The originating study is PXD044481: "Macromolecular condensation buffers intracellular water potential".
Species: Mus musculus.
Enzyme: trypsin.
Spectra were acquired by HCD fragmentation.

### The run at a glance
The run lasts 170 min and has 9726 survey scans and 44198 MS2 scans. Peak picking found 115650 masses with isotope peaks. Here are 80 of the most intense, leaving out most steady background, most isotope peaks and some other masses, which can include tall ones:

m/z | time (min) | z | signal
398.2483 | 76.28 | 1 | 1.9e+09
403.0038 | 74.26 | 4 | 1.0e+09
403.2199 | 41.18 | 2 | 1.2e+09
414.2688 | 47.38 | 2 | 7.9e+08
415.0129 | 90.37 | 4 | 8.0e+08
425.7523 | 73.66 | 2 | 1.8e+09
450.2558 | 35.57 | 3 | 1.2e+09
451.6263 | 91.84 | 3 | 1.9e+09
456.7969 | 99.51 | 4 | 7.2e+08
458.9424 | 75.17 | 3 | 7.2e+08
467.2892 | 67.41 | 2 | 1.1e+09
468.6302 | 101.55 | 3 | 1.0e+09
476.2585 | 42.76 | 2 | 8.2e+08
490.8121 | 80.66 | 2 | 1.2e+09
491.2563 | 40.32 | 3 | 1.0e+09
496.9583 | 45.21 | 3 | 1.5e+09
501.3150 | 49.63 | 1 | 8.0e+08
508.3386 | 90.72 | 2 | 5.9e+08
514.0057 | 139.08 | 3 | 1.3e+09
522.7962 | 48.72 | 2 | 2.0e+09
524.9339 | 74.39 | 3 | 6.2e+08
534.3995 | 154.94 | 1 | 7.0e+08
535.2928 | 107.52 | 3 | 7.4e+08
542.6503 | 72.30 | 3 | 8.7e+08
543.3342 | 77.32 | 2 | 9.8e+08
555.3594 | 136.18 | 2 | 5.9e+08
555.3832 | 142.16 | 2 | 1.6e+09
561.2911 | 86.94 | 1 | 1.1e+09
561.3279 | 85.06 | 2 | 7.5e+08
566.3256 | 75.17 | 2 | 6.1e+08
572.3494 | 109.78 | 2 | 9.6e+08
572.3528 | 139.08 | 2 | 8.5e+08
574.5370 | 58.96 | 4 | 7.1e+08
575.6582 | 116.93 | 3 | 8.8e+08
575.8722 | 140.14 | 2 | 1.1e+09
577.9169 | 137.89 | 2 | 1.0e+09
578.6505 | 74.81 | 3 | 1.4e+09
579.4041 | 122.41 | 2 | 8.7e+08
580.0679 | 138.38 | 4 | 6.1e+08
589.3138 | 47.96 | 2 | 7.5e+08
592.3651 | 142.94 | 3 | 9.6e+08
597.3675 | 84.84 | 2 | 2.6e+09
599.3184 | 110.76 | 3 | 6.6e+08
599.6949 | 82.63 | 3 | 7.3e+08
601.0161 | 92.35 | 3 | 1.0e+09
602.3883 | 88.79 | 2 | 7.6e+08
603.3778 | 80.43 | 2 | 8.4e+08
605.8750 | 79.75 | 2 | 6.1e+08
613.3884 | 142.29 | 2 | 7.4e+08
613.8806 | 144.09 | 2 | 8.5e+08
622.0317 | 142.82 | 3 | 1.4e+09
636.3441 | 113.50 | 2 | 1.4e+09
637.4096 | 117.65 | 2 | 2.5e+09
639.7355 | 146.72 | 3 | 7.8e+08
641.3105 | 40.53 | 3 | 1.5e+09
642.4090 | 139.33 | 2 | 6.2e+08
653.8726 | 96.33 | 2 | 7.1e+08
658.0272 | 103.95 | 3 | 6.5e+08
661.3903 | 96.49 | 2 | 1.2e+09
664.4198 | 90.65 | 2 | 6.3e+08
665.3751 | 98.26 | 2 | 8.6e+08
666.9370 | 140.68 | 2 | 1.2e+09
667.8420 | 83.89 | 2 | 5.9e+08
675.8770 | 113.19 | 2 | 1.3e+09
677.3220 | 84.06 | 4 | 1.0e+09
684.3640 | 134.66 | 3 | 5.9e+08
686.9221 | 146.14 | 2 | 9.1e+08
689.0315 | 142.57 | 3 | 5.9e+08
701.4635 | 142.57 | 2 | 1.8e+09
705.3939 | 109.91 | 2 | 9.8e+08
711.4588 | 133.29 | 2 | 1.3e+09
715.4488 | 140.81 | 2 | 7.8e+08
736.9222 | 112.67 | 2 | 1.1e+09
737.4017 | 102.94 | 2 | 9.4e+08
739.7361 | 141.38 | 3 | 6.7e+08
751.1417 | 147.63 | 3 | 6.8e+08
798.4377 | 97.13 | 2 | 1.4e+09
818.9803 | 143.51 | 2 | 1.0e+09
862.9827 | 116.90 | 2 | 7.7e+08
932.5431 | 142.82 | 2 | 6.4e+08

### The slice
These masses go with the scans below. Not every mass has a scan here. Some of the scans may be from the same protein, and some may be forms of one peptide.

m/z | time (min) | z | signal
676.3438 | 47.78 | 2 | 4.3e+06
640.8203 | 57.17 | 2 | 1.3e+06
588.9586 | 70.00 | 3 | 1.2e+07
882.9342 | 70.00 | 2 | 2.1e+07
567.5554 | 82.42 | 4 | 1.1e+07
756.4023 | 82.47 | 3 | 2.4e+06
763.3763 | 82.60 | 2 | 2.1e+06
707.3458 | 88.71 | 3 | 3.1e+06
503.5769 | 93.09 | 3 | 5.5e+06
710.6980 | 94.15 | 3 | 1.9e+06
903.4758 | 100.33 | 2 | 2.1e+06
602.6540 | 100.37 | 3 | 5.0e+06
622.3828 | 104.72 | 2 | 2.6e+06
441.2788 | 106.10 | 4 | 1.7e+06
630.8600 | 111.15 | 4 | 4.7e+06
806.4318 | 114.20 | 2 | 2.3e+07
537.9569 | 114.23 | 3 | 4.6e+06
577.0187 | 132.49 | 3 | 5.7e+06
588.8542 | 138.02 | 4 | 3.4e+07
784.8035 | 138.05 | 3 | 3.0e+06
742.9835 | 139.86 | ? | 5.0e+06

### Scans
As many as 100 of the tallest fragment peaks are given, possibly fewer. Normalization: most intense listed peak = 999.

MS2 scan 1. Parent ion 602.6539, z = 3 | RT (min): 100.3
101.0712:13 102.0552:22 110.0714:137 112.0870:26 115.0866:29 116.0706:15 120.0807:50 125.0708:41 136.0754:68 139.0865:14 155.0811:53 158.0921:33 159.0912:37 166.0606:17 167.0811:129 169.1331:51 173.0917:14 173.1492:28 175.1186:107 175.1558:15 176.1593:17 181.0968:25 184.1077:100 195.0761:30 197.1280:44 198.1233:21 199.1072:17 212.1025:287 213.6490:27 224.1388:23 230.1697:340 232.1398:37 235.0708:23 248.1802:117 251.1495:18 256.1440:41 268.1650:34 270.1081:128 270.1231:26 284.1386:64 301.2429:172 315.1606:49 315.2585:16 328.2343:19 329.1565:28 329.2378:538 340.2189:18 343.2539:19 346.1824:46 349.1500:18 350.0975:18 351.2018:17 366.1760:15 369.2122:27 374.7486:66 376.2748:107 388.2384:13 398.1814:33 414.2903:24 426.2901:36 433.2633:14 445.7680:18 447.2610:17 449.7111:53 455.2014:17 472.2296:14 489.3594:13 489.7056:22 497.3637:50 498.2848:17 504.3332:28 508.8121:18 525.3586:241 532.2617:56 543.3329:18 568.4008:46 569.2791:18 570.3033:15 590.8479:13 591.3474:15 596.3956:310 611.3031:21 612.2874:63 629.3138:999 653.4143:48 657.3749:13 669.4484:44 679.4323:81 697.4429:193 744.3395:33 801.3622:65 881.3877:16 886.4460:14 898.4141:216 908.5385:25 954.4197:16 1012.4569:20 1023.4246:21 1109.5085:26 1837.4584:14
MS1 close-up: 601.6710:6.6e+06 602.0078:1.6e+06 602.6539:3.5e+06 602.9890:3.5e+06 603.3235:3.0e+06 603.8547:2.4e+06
Proposed sequence: [TMT6plex]-VPVATPNPGDPWNGR (0.99)
From: E3 ubiquitin-protein ligase CBL (Cbl, P22682)
Matched peaks: 112.0870: imm. R-NH3; 155.0811: internal-PG; 158.0921: y1-NH3; 159.0912: imm. W; 169.1331: internal-PV-CO; 173.0917: internal-AT; 175.1186: y1; 181.0968: internal-TP-H2O; 184.1077: internal-PN-CO; 197.1280: internal-PV; 199.1072: internal-TP; 212.1025: internal-PN; 230.1697: intact tag; 232.1398: y2; 256.1440: internal-PW-CO; 268.1650: internal-PVA; 270.1081: internal-PGD; 284.1386: internal-PW; 301.2429: a1; 315.1606: y5^2; 329.1565: y3-NH3; 329.2378: b1; 346.1824: y3; 366.1760: internal-PNPG; 369.2122: internal-PVAT; 398.1814: internal-PWN; 426.2901: b2; 449.7111: y8^2; 455.2014: internal-PWNG; 497.3637: a3; 525.3586: b3; 532.2617: y4; 568.4008: a4; 596.3956: b4; 612.2874: y5-NH3; 629.3138: y5; 669.4484: a5; 679.4323: b5-H2O; 697.4429: b5; 744.3395: y6; 801.3622: y7; 881.3877: y8-NH3; 898.4141: y8; 908.5385: b7; 1012.4569: y9; 1109.5085: y10

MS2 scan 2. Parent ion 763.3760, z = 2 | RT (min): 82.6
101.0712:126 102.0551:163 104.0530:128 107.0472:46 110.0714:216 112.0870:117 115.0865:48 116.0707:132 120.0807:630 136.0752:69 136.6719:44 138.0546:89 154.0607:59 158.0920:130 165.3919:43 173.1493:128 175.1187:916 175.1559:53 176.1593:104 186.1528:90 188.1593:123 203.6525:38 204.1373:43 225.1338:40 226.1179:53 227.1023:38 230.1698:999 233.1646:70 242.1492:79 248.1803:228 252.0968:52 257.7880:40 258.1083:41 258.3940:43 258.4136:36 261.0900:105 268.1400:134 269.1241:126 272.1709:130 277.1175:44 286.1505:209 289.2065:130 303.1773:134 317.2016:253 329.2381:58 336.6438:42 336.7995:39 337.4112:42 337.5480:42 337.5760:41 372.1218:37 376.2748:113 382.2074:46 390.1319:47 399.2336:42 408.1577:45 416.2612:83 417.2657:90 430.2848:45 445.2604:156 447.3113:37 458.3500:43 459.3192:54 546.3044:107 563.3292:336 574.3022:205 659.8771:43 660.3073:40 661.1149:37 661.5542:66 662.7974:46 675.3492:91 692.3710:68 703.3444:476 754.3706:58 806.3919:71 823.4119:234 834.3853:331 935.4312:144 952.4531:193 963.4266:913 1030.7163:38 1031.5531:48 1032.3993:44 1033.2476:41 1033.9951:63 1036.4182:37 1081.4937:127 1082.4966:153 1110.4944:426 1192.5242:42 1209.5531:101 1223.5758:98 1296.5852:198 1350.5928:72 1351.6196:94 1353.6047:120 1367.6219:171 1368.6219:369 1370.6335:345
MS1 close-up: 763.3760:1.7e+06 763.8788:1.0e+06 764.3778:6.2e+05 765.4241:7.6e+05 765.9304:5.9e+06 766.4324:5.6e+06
Proposed sequence: [TMT6plex]-SQEEMEFIQR (0.99)
From: Alpha-ketoglutarate dehydrogenase component 4 (Kgd4, Q9CQX8)
Matched peaks: 101.0712: imm. Q; 102.0551: imm. E; 104.0530: imm. M; 112.0870: imm. R-NH3; 120.0807: imm. F; 158.0920: y1-NH3; 175.1187: y1; 230.1698: intact tag; 242.1492: internal-IQ; 258.1083: internal-QE; 261.0900: internal-EM; 277.1175: internal-EF; 286.1505: y2-NH3; 289.2065: a1; 303.1773: y2; 317.2016: b1; 372.1218: internal-EEM-H2O; 390.1319: internal-EEM; 399.2336: y3-NH3; 408.1577: internal-MEF; 416.2612: y3; 417.2657: a2; 445.2604: b2; 546.3044: a3; 563.3292: y4; 574.3022: b3; 675.3492: y5-NH3; 692.3710: y5; 703.3444: b4; 754.3706: precursor-H2O^2; 806.3919: y6-NH3; 823.4119: y6; 834.3853: b5; 935.4312: y7-NH3; 952.4531: y7; 963.4266: b6; 1081.4937: y8; 1082.4966: a7; 1110.4944: b7; 1192.5242: y9-NH3; 1209.5531: y9; 1223.5758: b8

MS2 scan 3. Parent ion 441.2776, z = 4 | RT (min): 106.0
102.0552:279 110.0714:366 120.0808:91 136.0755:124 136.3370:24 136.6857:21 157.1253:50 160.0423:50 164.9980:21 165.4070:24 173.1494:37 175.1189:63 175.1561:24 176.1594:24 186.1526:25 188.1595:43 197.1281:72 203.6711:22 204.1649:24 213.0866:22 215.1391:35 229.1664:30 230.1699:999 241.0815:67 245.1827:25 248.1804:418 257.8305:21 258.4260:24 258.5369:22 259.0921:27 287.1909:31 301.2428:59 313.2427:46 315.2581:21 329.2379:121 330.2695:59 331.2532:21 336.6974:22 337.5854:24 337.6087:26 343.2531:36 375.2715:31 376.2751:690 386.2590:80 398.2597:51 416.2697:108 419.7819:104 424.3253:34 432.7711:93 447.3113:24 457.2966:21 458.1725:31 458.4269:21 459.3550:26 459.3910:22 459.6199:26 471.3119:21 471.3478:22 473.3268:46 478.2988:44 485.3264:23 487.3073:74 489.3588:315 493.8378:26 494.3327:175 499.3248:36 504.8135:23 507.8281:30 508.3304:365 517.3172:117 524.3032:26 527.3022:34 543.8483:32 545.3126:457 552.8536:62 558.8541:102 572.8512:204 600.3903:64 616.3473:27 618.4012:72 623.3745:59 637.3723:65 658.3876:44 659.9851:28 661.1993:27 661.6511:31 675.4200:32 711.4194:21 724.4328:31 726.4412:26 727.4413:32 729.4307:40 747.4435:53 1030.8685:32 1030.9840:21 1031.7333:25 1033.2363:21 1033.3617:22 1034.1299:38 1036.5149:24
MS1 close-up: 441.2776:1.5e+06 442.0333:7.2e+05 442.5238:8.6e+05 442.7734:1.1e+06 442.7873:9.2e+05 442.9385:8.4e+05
Proposed sequence: [TMT6plex]-VSELK[TMT6plex]EELK[TMT6plex] (0.99)
From: Heterogeneous nuclear ribonucleoprotein U (Hnrnpu, Q8VEK3)
Matched peaks: 102.0552: imm. E; 230.1699: intact tag; 245.1827: y2^2; 301.2428: a1; 329.2379: b1; 376.2751: y1; 398.2597: b2-H2O; 416.2697: b2; 471.3478: y2-H2O; 489.3588: y2; 499.3248: b5-H2O^2; 508.3304: b5^2; 517.3172: a3; 527.3022: b3-H2O; 543.8483: y5-H2O^2; 545.3126: b3; 552.8536: y5^2; 572.8512: b6^2; 600.3903: y3-H2O; 616.3473: internal-K[TMT6plex]EE; 618.4012: y3; 637.3723: b7^2; 729.4307: y4-H2O; 747.4435: y4

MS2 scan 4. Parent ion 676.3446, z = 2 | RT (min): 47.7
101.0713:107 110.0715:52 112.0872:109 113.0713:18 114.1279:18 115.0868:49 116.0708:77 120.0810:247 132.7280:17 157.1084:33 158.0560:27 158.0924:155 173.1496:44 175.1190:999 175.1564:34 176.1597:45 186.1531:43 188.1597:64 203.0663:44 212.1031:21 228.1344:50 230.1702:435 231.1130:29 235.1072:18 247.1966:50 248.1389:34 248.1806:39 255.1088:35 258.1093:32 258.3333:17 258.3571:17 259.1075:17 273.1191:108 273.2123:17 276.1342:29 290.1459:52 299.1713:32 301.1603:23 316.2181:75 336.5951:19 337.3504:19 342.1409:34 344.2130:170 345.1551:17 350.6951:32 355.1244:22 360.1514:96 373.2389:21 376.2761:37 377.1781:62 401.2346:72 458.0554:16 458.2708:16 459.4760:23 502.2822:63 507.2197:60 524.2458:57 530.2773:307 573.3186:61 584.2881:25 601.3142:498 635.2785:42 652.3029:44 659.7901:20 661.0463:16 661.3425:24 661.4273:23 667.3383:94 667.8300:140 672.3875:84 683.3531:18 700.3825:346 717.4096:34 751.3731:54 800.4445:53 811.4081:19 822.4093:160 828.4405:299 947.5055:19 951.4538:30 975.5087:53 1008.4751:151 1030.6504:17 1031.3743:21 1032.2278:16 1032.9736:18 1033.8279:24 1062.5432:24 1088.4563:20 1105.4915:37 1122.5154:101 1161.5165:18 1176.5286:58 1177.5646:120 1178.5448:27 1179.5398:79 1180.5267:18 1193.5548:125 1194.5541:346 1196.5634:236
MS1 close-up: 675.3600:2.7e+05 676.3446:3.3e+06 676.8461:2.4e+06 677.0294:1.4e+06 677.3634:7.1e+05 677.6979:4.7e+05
Proposed sequence: [TMT6plex]-NGEAVQFSDR (0.99)
From: ADAMTS-like protein 1 (Adamtsl1, Q8BLI0)
Matched peaks: 101.0713: imm. Q; 112.0872: imm. R-NH3; 120.0810: imm. F; 157.1084: y1-H2O; 158.0924: y1-NH3; 175.1190: y1; 203.0663: internal-SD; 228.1344: internal-VQ; 230.1702: intact tag; 235.1072: internal-FS; 248.1389: internal-QF-CO; 258.1093: internal-GEA; 273.1191: y2-NH3; 276.1342: internal-QF; 290.1459: y2; 299.1713: internal-AVQ; 316.2181: a1; 344.2130: b1; 360.1514: y3-NH3; 373.2389: a2; 377.1781: y3; 401.2346: b2; 502.2822: a3; 507.2197: y4-NH3; 524.2458: y4; 530.2773: b3; 573.3186: a4; 584.2881: b4-NH3; 601.3142: b4; 635.2785: y5-NH3; 652.3029: y5; 667.3383: precursor-H2O^2; 667.8300: precursor-NH3^2; 672.3875: a5; 683.3531: b5-NH3; 700.3825: b5; 751.3731: y6; 800.4445: a6; 811.4081: b6-NH3; 822.4093: y7; 828.4405: b6; 951.4538: y8; 975.5087: b7; 1008.4751: y9; 1062.5432: b8; 1177.5646: b9

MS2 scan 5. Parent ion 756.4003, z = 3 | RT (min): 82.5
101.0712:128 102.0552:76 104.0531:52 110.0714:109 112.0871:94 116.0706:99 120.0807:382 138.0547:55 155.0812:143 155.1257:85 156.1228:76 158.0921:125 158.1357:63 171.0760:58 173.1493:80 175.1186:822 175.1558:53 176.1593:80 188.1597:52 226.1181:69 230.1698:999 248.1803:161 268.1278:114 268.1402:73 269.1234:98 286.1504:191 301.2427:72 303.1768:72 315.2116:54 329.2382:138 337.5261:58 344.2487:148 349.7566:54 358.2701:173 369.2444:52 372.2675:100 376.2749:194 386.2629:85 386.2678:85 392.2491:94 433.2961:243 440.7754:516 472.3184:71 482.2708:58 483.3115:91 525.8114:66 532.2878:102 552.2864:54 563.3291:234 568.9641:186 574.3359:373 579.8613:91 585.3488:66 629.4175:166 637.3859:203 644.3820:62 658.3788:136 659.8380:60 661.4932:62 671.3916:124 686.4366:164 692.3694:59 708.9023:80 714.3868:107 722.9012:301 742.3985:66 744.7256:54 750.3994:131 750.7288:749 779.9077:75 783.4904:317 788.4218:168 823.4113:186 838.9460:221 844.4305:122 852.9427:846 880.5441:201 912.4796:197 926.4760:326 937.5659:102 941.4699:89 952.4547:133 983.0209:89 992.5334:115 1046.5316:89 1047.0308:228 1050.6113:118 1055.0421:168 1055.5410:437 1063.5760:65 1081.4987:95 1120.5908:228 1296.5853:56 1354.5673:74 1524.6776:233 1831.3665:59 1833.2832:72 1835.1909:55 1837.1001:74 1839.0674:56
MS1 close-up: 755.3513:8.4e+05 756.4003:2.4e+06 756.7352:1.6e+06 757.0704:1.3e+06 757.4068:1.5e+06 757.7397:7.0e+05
Against scan 2, the neutral mass is about 741.44 Da heavier. Recurring here: scan 2's y1, y2, y4, y5, y6, y7 and y8.
Proposed sequence: [TMT6plex]-RK[TMT6plex]PMSQEEMEFIQR (0.90)
From: Alpha-ketoglutarate dehydrogenase component 4 (Kgd4, Q9CQX8)
Matched peaks: 101.0712: imm. Q; 102.0552: imm. E; 104.0531: imm. M; 112.0871: imm. R-NH3; 120.0807: imm. F; 158.0921: y1-NH3; 175.1186: y1; 230.1698: intact tag; 286.1504: y2-NH3; 303.1768: y2; 372.2675: b2^2; 386.2678: b1; 563.3291: y4; 585.3488: b6-NH3^2; 658.3788: b7^2; 692.3694: y5; 714.3868: b8-NH3^2; 722.9012: b8^2; 750.3994: precursor-H2O^3; 750.7288: precursor-NH3^3; 779.9077: b9-NH3^2; 788.4218: b9^2; 823.4113: y6; 844.4305: b10-NH3^2; 852.9427: b10^2; 926.4760: b11^2; 941.4699: y13^2; 952.4547: y7; 983.0209: b12^2; 1081.4987: y8; 1296.5853: y10; 1524.6776: y12

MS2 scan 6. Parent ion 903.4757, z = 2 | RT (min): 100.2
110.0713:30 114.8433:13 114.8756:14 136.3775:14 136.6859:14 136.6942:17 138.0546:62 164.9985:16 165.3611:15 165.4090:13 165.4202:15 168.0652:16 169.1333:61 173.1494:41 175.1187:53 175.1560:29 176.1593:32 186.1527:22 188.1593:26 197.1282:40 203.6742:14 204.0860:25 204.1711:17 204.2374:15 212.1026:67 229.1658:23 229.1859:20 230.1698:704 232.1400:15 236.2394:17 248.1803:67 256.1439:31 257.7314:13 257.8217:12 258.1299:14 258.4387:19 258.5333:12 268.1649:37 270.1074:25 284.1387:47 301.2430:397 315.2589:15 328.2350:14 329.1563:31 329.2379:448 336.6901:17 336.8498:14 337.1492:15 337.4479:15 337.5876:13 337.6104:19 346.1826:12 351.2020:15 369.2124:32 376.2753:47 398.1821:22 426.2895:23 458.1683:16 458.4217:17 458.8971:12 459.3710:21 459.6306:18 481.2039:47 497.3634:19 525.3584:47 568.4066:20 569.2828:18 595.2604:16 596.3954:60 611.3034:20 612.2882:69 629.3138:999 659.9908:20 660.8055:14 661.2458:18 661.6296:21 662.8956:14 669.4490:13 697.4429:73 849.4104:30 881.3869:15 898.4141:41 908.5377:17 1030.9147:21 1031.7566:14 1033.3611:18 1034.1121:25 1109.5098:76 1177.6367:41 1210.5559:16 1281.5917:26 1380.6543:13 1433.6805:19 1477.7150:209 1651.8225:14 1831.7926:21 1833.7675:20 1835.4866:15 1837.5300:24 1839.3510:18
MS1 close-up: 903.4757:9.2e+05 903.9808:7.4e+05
Same neutral mass as scan 1, at another charge and at about the same time. Recurring here: scan 1's b5, b7, y1, y2, y3, y5, y8 and y10.
Proposed sequence: [TMT6plex]-VPVATPNPGDPWNGR (0.99)
From: E3 ubiquitin-protein ligase CBL (Cbl, P22682)
Matched peaks: 169.1333: internal-PV-CO; 175.1187: y1; 197.1282: internal-PV; 212.1026: internal-PN; 230.1698: intact tag; 232.1400: y2; 256.1439: internal-PW-CO; 268.1649: internal-PVA; 270.1074: internal-PGD; 284.1387: internal-PW; 301.2430: a1; 329.1563: y3-NH3; 329.2379: b1; 346.1826: y3; 369.2124: internal-PVAT; 398.1821: internal-PWN; 426.2895: b2; 481.2039: internal-PNPGD; 497.3634: a3; 525.3584: b3; 596.3954: b4; 612.2882: y5-NH3; 629.3138: y5; 669.4490: a5; 697.4429: b5; 881.3869: y8-NH3; 898.4141: y8; 908.5377: b7; 1109.5098: y10; 1177.6367: b10; 1210.5559: y11; 1281.5917: y12; 1380.6543: y13; 1477.7150: y14

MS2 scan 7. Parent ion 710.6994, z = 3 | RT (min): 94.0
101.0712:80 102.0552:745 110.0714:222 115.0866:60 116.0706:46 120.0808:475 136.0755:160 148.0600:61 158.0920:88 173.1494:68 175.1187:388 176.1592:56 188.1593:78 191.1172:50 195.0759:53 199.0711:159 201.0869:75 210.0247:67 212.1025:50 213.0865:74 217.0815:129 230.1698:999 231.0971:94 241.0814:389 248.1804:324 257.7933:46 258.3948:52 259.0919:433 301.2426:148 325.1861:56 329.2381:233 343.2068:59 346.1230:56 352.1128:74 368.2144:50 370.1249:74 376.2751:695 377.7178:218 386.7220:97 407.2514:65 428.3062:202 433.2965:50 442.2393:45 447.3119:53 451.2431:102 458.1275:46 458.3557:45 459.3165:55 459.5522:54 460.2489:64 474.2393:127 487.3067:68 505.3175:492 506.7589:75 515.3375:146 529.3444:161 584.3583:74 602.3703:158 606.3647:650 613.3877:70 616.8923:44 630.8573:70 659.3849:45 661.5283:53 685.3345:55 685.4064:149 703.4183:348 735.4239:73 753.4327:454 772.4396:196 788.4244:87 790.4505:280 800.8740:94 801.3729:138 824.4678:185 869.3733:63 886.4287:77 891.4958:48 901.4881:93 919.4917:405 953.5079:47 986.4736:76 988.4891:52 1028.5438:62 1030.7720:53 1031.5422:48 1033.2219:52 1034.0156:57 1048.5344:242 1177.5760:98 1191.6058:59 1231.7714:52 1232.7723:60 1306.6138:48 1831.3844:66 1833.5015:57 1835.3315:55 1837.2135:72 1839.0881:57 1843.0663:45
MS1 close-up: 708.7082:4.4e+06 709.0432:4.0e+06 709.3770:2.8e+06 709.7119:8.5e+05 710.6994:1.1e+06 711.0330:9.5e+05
Proposed sequence: [TMT6plex]-VVSSTSEEEEAFTEK[TMT6plex] (0.99)
From: Oxidation resistance protein 1 (Oxr1, Q4KMM3)
Matched peaks: 102.0552: imm. E; 120.0808: imm. F; 199.0711: internal-SE-H2O; 201.0869: internal-EA; 213.0865: internal-TE-H2O; 217.0815: internal-SE; 230.1698: intact tag; 231.0971: internal-TE; 241.0814: internal-EE-H2O; 259.0919: internal-EE; 301.2426: a1; 329.2381: b1; 346.1230: internal-SEE; 368.2144: y4-H2O^2; 376.2751: y1; 428.3062: b2; 487.3067: y2-H2O; 505.3175: y2; 515.3375: b3; 584.3583: b4-H2O; 602.3703: b4; 606.3647: y3; 685.4064: b5-H2O; 703.4183: b5; 735.4239: y4-H2O; 753.4327: y4; 772.4396: b6-H2O; 790.4505: b6; 824.4678: y5; 891.4958: a7; 901.4881: b7-H2O; 919.4917: b7; 953.5079: y6; 1048.5344: b8; 1177.5760: b9; 1306.6138: b10

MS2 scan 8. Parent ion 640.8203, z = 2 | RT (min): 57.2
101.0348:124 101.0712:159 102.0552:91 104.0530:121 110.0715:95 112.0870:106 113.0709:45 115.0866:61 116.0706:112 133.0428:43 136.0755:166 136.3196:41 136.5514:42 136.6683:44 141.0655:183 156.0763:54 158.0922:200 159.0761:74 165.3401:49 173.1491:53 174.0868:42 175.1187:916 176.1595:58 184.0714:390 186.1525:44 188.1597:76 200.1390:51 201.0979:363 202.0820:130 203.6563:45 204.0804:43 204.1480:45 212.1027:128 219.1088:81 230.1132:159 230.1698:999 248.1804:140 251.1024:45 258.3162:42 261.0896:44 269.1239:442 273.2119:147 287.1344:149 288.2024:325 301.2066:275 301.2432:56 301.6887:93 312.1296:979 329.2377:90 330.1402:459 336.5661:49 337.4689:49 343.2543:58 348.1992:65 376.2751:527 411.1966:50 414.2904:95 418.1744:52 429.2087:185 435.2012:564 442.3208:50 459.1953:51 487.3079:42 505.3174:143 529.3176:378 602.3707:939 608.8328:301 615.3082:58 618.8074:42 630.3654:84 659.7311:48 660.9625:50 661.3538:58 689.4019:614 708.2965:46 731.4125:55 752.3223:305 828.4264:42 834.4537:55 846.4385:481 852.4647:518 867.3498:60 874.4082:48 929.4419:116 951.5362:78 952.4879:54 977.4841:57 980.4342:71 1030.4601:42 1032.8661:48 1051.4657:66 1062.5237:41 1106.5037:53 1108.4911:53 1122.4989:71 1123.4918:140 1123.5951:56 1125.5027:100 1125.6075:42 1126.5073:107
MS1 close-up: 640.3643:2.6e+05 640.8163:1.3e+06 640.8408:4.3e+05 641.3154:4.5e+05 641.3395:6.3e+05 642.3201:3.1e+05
Proposed sequence: [TMT6plex]-ALDTTDMER (0.99)
From: Transcription elongation factor SPT6 (Supt6h, Q62383)
Matched peaks: 102.0552: imm. E; 104.0530: imm. M; 112.0870: imm. R-NH3; 158.0922: y1-NH3; 175.1187: y1; 230.1698: intact tag; 273.2119: a1; 287.1344: y2-NH3; 301.2066: b1; 414.2904: b2; 418.1744: y3-NH3; 435.2012: y3; 529.3176: b3; 602.3707: a4; 630.3654: b4; 731.4125: b5; 752.3223: y6; 828.4264: b6-H2O; 846.4385: b6; 867.3498: y7; 977.4841: b7; 980.4342: y8

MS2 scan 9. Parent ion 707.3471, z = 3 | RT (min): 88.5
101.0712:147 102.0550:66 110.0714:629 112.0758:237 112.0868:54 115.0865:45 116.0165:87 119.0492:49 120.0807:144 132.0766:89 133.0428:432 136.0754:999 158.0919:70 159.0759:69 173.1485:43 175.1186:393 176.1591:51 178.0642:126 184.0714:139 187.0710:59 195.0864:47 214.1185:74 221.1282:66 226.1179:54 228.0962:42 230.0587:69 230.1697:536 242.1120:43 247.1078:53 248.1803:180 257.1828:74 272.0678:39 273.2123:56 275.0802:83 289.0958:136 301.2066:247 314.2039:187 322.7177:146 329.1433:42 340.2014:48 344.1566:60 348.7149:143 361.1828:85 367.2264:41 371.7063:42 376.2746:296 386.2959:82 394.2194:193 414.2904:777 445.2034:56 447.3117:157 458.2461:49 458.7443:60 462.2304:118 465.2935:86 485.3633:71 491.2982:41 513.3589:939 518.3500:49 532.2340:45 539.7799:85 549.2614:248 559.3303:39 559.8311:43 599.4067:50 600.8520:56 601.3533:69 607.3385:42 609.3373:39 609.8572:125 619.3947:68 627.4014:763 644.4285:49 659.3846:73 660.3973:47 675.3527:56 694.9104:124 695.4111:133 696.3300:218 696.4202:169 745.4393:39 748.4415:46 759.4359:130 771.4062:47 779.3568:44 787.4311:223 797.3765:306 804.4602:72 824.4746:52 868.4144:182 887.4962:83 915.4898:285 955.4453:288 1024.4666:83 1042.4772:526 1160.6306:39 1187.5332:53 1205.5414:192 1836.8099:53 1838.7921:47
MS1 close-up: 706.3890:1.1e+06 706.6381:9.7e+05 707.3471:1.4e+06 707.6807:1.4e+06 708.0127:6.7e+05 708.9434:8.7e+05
Proposed sequence: [TMT6plex]-ALVNC[Carbamidomethyl]QYSSATFSTGER (0.99)
From: Exosome complex component RRP41 (Exosc4, Q921I9)
Matched peaks: 101.0712: imm. Q; 102.0550: imm. E; 112.0868: imm. R-NH3; 120.0807: imm. F; 133.0428: imm. C(cam); 136.0754: imm. Y; 158.0919: y1-NH3; 159.0759: internal-SA; 175.1186: y1; 187.0710: internal-GE; 214.1185: internal-VN; 230.1697: intact tag; 273.2123: a1; 275.0802: internal-NC[Carbamidomethyl]; 289.0958: internal-C[Carbamidomethyl]Q; 301.2066: b1; 344.1566: y3-NH3; 361.1828: y3; 386.2959: a2; 414.2904: b2; 445.2034: y4-NH3; 462.2304: y4; 485.3633: a3; 513.3589: b3; 532.2340: y5-NH3; 549.2614: y5; 599.4067: a4; 627.4014: b4; 696.3300: y6; 759.4359: a5; 787.4311: b5; 797.3765: y7; 868.4144: y8; 887.4962: a6; 915.4898: b6; 955.4453: y9; 1024.4666: y10-H2O; 1042.4772: y10; 1187.5332: y11-H2O; 1205.5414: y11

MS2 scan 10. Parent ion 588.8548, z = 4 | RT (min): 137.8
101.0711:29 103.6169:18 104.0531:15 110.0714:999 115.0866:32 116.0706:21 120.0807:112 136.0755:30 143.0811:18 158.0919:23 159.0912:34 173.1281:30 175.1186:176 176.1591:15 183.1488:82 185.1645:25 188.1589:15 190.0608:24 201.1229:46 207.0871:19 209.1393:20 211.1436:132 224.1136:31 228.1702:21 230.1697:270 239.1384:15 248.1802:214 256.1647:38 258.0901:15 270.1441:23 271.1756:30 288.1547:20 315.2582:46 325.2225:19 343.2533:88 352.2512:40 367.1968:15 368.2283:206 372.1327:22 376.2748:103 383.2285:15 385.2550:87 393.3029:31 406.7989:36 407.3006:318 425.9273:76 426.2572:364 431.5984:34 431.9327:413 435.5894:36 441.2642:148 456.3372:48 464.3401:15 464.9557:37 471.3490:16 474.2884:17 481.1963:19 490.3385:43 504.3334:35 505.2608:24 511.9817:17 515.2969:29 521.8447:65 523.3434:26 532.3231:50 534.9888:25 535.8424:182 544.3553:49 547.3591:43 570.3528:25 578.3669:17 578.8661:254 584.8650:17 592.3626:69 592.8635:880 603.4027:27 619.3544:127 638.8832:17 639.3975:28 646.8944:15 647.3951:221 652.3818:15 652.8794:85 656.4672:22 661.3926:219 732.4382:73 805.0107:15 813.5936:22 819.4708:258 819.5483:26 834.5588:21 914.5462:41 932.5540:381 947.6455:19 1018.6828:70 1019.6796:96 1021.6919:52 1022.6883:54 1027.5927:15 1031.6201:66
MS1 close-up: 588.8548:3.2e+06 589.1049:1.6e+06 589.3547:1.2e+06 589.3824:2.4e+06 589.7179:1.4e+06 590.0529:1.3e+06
Proposed sequence: [TMT6plex]-IIK[TMT6plex]PC[Carbamidomethyl]NHVLSLSFPIR (0.99)
From: Glutamate dehydrogenase 1, mitochondrial (Glud1, P26443)
Matched peaks: 110.0714: imm. H; 120.0807: imm. F; 158.0919: y1-NH3; 173.1281: internal-LS-CO; 175.1186: y1; 183.1488: internal-PI-CO; 201.1229: internal-LS; 211.1436: internal-PI; 230.1697: intact tag; 258.0901: internal-PC[Carbamidomethyl]; 270.1441: internal-SLS-H2O; 271.1756: y2-NH3; 288.1547: internal-SLS; 315.2582: a1; 343.2533: b1; 368.2283: y3-NH3; 372.1327: internal-PC[Carbamidomethyl]N; 385.2550: y3; 407.3006: b3^2; 441.2642: b7^3; 456.3372: b2; 471.3490: internal-IK[TMT6plex]; 474.2884: b8^3; 511.9817: b9^3; 515.2969: y4-NH3; 532.3231: y4; 535.8424: b5^2; 592.8635: b6^2; 619.3544: y5; 652.3818: b7-H2O^2; 652.8794: b7-NH3^2; 661.3926: b7^2; 732.4382: y6; 813.5936: b3; 819.4708: y7; 914.5462: y8-H2O; 932.5540: y8; 1031.6201: y9

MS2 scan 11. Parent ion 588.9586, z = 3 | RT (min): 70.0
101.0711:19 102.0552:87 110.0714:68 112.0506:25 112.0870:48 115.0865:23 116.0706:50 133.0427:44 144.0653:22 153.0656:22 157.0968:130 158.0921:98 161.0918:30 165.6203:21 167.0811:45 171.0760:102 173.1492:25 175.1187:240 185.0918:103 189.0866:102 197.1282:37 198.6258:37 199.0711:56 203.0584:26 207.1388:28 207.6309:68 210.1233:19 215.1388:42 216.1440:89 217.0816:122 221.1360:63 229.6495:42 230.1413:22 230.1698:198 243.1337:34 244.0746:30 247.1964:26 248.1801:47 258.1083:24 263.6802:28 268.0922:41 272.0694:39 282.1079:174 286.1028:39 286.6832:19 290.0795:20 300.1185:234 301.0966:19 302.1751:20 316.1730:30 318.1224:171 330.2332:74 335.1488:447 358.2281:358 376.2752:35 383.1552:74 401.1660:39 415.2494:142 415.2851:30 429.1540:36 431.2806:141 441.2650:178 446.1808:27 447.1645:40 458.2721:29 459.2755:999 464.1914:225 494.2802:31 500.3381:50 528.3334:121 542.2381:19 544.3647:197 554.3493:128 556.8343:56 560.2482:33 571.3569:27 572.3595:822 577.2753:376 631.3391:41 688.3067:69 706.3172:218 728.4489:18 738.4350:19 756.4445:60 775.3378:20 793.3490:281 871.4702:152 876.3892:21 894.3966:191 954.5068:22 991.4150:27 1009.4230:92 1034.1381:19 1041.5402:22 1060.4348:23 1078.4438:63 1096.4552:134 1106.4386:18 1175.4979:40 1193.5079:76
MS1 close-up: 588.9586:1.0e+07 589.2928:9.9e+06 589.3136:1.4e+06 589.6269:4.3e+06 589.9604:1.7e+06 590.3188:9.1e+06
Proposed sequence: [TMT6plex]-QTLPSDTSELEC[Carbamidomethyl]R (0.99)
From: Actin-binding protein WASF2 (Wasf2, Q8BH43)
Matched peaks: 101.0711: imm. Q; 102.0552: imm. E; 112.0870: imm. R-NH3; 133.0427: imm. C(cam); 157.0968: internal-PS-CO; 158.0921: y1-NH3; 161.0918: internal-TS-CO; 167.0811: internal-PS-H2O; 171.0760: internal-TS-H2O; 175.1187: y1; 185.0918: internal-PS; 189.0866: internal-TS; 197.1282: internal-TL-H2O; 199.0711: internal-DT-H2O; 215.1388: internal-TL; 217.0816: internal-DT; 230.1698: intact tag; 243.1337: internal-EL; 272.0694: internal-EC[Carbamidomethyl]-H2O; 282.1079: internal-PSD-H2O; 290.0795: internal-EC[Carbamidomethyl]; 300.1185: internal-PSD; 318.1224: y2-NH3; 330.2332: a1; 335.1488: y2; 358.2281: b1; 401.1660: internal-PSDT; 431.2806: a2; 441.2650: b2-H2O; 446.1808: y3-H2O; 447.1645: y3-NH3; 459.2755: b2; 464.1914: y3; 544.3647: a3; 554.3493: b3-H2O; 560.2482: y4-NH3; 572.3595: b3; 577.2753: y4; 688.3067: y5-H2O; 706.3172: y5; 728.4489: a5; 738.4350: b5-H2O; 756.4445: b5; 775.3378: y6-H2O; 793.3490: y6; 871.4702: b6; 876.3892: y7-H2O; 894.3966: y7; 954.5068: b7-H2O; 991.4150: y8-H2O; 1009.4230: y8; 1041.5402: b8-H2O; 1078.4438: y9-H2O; 1096.4552: y9; 1175.4979: y10-H2O; 1193.5079: y10

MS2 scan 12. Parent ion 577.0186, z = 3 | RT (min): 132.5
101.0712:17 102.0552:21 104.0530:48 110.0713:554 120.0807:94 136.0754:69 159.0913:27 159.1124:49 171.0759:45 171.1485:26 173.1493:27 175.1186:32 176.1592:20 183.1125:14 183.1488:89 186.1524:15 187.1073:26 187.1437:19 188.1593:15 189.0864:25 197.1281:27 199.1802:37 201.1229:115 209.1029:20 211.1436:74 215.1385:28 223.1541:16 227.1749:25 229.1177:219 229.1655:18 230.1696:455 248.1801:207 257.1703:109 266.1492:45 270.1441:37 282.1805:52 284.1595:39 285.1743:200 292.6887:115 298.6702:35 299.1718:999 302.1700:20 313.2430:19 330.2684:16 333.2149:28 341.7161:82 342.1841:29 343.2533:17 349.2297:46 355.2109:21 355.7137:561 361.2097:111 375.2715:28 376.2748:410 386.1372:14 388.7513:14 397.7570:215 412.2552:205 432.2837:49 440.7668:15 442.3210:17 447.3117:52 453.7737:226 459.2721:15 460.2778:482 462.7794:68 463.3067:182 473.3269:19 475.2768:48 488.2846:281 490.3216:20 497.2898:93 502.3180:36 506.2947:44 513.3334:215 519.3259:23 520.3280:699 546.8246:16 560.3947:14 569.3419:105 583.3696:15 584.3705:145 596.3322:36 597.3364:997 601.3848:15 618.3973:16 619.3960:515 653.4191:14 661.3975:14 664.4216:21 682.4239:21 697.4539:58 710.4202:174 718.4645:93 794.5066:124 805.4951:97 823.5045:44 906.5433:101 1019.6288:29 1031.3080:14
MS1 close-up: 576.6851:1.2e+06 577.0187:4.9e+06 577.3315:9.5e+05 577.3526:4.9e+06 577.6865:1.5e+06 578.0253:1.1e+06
Proposed sequence: [TMT6plex]-MVHILTSVVGSK[TMT6plex] (0.99)
From: Ataxin-2 (Atxn2, O70305)
Matched peaks: 104.0530: imm. M; 110.0713: imm. H; 159.1124: internal-SV-CO; 171.0759: internal-TS-H2O; 187.1073: internal-SV; 187.1437: internal-LT-CO; 189.0864: internal-TS; 197.1281: internal-LT-H2O; 199.1802: internal-IL-CO; 215.1385: internal-LT; 223.1541: y2-H2O^2; 227.1749: internal-IL; 230.1696: intact tag; 284.1595: internal-LTS-H2O; 299.1718: b3^2; 302.1700: internal-LTS; 333.2149: a1; 355.7137: b4^2; 361.2097: b1; 376.2748: y1; 412.2552: b5^2; 432.2837: a2; 453.7737: y7^2; 460.2778: b2; 462.7794: b6^2; 463.3067: y2; 497.2898: b7-H2O^2; 502.3180: y3-H2O; 506.2947: b7^2; 520.3280: y3; 546.8246: b8-H2O^2; 569.3419: a3; 597.3364: b3; 601.3848: y4-H2O; 619.3960: y4; 682.4239: a4; 710.4202: b4; 718.4645: y5; 805.4951: y6; 823.5045: b5; 906.5433: y7; 1019.6288: y8

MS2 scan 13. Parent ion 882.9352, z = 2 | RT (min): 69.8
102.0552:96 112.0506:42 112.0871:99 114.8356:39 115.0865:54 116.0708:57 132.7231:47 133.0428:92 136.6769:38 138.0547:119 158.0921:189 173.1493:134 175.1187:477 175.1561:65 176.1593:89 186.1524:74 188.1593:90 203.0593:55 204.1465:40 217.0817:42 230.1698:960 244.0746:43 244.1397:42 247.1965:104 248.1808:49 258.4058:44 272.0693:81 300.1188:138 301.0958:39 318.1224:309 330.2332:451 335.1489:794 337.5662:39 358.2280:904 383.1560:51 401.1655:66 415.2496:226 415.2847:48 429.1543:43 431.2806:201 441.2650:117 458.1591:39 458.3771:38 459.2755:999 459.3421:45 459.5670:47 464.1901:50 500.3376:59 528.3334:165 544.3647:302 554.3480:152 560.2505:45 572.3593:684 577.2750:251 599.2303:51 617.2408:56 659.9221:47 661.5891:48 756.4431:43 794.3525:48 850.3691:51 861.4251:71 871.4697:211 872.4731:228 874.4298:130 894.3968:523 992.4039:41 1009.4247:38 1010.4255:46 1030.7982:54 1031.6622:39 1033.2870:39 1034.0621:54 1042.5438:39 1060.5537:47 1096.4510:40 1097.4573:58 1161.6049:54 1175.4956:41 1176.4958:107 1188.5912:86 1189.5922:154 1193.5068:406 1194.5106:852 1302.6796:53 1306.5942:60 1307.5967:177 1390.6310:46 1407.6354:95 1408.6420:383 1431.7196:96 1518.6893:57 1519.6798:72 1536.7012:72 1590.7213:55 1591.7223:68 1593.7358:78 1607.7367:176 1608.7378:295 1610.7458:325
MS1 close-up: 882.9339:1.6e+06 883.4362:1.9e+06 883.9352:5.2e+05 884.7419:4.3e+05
Same neutral mass as scan 11, in a different charge state and at about the same time. Shared peaks include that scan's y1, y2, y3, y4, y7, y8, y9 and y10.
Proposed sequence: [TMT6plex]-QTLPSDTSELEC[Carbamidomethyl]R (0.99)
From: Actin-binding protein WASF2 (Wasf2, Q8BH43)
Matched peaks: 102.0552: imm. E; 112.0871: imm. R-NH3; 133.0428: imm. C(cam); 158.0921: y1-NH3; 175.1187: y1; 217.0817: internal-DT; 230.1698: intact tag; 300.1188: internal-PSD; 318.1224: y2-NH3; 330.2332: a1; 335.1489: y2; 358.2280: b1; 401.1655: internal-PSDT; 431.2806: a2; 441.2650: b2-H2O; 459.2755: b2; 464.1901: y3; 544.3647: a3; 554.3480: b3-H2O; 560.2505: y4-NH3; 572.3593: b3; 577.2750: y4; 617.2408: internal-PSDTSE; 756.4431: b5; 871.4697: b6; 872.4731: b6+i; 894.3968: y7; 992.4039: y8-NH3; 1009.4247: y8; 1010.4255: y8+i; 1096.4510: y9; 1175.4956: y10-H2O; 1188.5912: b9; 1193.5068: y10; 1306.5942: y11; 1407.6354: y12

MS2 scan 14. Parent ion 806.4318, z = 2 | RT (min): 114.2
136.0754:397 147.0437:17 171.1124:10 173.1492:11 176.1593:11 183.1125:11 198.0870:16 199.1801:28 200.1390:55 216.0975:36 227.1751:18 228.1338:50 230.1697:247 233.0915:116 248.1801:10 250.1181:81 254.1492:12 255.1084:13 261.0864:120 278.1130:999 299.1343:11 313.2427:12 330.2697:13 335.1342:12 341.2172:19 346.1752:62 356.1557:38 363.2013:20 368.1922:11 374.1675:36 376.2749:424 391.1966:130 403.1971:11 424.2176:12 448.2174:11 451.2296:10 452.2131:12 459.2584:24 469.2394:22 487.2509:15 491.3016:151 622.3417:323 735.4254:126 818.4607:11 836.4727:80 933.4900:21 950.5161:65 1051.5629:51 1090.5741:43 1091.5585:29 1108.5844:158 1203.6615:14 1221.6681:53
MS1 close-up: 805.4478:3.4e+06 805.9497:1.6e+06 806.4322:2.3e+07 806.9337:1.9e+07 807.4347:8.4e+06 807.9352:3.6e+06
Proposed sequence: YNILGTNTIMDK[TMT6plex] (0.99)
From: Heterogeneous nuclear ribonucleoprotein U (Hnrnpu, Q8VEK3)
Matched peaks: 136.0754: imm. Y; 171.1124: internal-LG; 198.0870: internal-TN-H2O; 199.1801: internal-IL-CO; 200.1390: internal-NI-CO; 216.0975: internal-TN; 227.1751: internal-IL; 228.1338: internal-NI; 230.1697: intact tag; 250.1181: a2; 261.0864: b2-NH3; 278.1130: b2; 341.2172: internal-NIL; 363.2013: a3; 374.1675: b3-NH3; 376.2749: y1; 391.1966: b3; 487.2509: b4-NH3; 491.3016: y2; 622.3417: y3; 735.4254: y4; 818.4607: y5-H2O; 836.4727: y5; 933.4900: y6-NH3; 950.5161: y6; 1051.5629: y7; 1090.5741: y8-H2O; 1091.5585: y8-NH3; 1108.5844: y8; 1203.6615: y9-H2O; 1221.6681: y9

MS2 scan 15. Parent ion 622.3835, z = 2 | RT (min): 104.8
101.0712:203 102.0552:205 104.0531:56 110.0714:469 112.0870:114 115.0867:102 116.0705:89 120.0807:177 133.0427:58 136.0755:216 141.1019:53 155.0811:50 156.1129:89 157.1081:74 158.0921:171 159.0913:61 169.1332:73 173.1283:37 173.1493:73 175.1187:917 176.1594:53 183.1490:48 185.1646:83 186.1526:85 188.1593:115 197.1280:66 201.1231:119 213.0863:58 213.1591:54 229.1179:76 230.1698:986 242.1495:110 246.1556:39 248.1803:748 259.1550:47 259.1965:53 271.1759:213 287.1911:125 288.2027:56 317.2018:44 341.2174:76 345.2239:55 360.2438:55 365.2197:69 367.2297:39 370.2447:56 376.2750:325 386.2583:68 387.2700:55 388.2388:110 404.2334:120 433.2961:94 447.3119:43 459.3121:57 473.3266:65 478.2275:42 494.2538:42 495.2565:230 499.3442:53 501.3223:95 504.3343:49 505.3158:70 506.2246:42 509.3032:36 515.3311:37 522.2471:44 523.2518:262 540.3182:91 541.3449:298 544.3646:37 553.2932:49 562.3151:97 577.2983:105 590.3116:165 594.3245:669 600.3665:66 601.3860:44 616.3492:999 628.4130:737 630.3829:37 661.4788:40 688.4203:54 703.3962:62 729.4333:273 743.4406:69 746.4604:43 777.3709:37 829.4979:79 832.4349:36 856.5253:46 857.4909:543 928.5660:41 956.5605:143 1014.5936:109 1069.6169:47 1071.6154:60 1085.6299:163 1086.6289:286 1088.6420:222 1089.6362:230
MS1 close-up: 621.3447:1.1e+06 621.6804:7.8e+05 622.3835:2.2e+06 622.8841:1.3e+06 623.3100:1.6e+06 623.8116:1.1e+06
Proposed sequence: [TMT6plex]-GTLDLQVIR (0.99)
From: Spindlin interactor and repressor of chromatin-binding protein (Spindoc, Q05AH6)
Matched peaks: 101.0712: imm. Q; 112.0870: imm. R-NH3; 157.1081: y1-H2O; 158.0921: y1-NH3; 175.1187: y1; 230.1698: intact tag; 259.1965: a1; 271.1759: y2-NH3; 287.1911: b1; 288.2027: y2; 341.2174: internal-LQV; 360.2438: a2; 370.2447: y3-NH3; 387.2700: y3; 388.2388: b2; 473.3266: a3; 501.3223: b3; 515.3311: y4; 616.3492: b4; 628.4130: y5; 729.4333: b5; 743.4406: y6; 829.4979: a6; 856.5253: y7; 857.4909: b6; 928.5660: a7; 956.5605: b7

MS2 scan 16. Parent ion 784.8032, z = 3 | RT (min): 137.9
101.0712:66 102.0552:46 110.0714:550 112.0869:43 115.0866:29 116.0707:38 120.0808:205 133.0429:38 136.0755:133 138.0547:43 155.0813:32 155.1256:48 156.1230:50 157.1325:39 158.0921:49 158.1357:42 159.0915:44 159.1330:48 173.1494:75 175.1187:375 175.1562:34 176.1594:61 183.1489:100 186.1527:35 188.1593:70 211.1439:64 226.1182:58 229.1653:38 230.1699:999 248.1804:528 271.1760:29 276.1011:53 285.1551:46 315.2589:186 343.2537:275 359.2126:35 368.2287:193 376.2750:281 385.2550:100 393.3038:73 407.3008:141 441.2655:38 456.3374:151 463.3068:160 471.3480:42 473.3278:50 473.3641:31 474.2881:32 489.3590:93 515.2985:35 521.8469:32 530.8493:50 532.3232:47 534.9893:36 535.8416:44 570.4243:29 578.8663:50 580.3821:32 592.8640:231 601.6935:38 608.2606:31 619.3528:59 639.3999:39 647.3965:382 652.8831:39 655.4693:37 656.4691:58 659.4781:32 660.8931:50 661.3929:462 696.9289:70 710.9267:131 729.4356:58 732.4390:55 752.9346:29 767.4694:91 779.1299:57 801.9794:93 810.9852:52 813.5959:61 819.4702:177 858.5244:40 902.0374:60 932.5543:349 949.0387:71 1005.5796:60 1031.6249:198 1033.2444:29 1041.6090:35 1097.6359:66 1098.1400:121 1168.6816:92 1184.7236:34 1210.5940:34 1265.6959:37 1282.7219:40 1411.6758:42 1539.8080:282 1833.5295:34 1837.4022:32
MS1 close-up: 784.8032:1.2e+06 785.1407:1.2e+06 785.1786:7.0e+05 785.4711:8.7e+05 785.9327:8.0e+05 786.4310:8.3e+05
Same neutral mass as scan 10, in a different charge state and at about the same time. Shared peaks include that scan's y1, y3, y4, y5, y6, y7, y8 and y9.
Proposed sequence: [TMT6plex]-IIK[TMT6plex]PC[Carbamidomethyl]NHVLSLSFPIR (0.99)
From: Glutamate dehydrogenase 1, mitochondrial (Glud1, P26443)
Matched peaks: 110.0714: imm. H; 112.0869: imm. R-NH3; 120.0808: imm. F; 133.0429: imm. C(cam); 158.0921: y1-NH3; 175.1187: y1; 183.1489: internal-PI-CO; 211.1439: internal-PI; 230.1699: intact tag; 271.1760: y2-NH3; 315.2589: a1; 343.2537: b1; 368.2287: y3-NH3; 385.2550: y3; 407.3008: b3^2; 456.3374: b2; 471.3480: internal-IK[TMT6plex]; 515.2985: y4-NH3; 532.3232: y4; 535.8416: b5^2; 592.8640: b6^2; 608.2606: internal-PC[Carbamidomethyl]NHV; 619.3528: y5; 652.8831: b7-NH3^2; 661.3929: b7^2; 710.9267: b8^2; 732.4390: y6; 767.4694: b9^2; 779.1299: precursor-NH3^3; 801.9794: b10-H2O^2; 810.9852: b10^2; 813.5959: b3; 819.4702: y7; 858.5244: b11-H2O^2; 902.0374: b12-H2O^2; 932.5543: y8; 949.0387: y14^2; 1005.5796: y15^2; 1031.6249: y9; 1168.6816: y10; 1184.7236: b6; 1265.6959: y11-NH3; 1282.7219: y11; 1539.8080: y13

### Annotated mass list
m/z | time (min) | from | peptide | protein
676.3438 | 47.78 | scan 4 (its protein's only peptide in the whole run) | [TMT6plex]-NGEAVQFSDR | Adamtsl1 (rests on one peptide)
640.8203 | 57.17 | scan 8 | [TMT6plex]-ALDTTDMER | Supt6h
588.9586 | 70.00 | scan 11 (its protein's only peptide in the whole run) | [TMT6plex]-QTLPSDTSELEC[Carbamidomethyl]R | Wasf2 (rests on one peptide)
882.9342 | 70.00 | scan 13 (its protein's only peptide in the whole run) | [TMT6plex]-QTLPSDTSELEC[Carbamidomethyl]R | Wasf2 (rests on one peptide)
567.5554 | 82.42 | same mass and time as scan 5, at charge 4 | [TMT6plex]-RK[TMT6plex]PMSQEEMEFIQR | Kgd4
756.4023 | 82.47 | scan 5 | [TMT6plex]-RK[TMT6plex]PMSQEEMEFIQR | Kgd4
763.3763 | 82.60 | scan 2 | [TMT6plex]-SQEEMEFIQR | Kgd4
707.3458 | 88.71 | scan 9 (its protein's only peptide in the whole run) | [TMT6plex]-ALVNC[Carbamidomethyl]QYSSATFSTGER | Exosc4 (rests on one peptide)
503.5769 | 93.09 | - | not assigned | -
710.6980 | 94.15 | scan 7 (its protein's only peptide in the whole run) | [TMT6plex]-VVSSTSEEEEAFTEK[TMT6plex] | Oxr1 (rests on one peptide)
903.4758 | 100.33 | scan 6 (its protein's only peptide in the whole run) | [TMT6plex]-VPVATPNPGDPWNGR | Cbl (rests on one peptide)
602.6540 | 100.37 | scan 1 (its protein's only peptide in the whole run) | [TMT6plex]-VPVATPNPGDPWNGR | Cbl (rests on one peptide)
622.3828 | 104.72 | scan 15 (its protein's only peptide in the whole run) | [TMT6plex]-GTLDLQVIR | Spindoc (rests on one peptide)
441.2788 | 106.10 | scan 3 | [TMT6plex]-VSELK[TMT6plex]EELK[TMT6plex] | Hnrnpu
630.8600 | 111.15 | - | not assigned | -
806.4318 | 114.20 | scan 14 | YNILGTNTIMDK[TMT6plex] | Hnrnpu
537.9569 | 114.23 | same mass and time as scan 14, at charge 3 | YNILGTNTIMDK[TMT6plex] | Hnrnpu
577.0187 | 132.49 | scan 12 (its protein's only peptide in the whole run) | [TMT6plex]-MVHILTSVVGSK[TMT6plex] | Atxn2 (rests on one peptide)
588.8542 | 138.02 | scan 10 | [TMT6plex]-IIK[TMT6plex]PC[Carbamidomethyl]NHVLSLSFPIR | Glud1
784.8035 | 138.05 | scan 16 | [TMT6plex]-IIK[TMT6plex]PC[Carbamidomethyl]NHVLSLSFPIR | Glud1
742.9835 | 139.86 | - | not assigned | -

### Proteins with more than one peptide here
- Scans 2 and 5: 2 peptides of Alpha-ketoglutarate dehydrogenase component 4 (Kgd4, Q9CQX8). These scans cover residues 85-98 of its 102 residues.
- Scans 3 and 14: 2 peptides of Heterogeneous nuclear ribonucleoprotein U (Hnrnpu, Q8VEK3). These scans cover residues 13-21 and 501-512 of its 800 residues.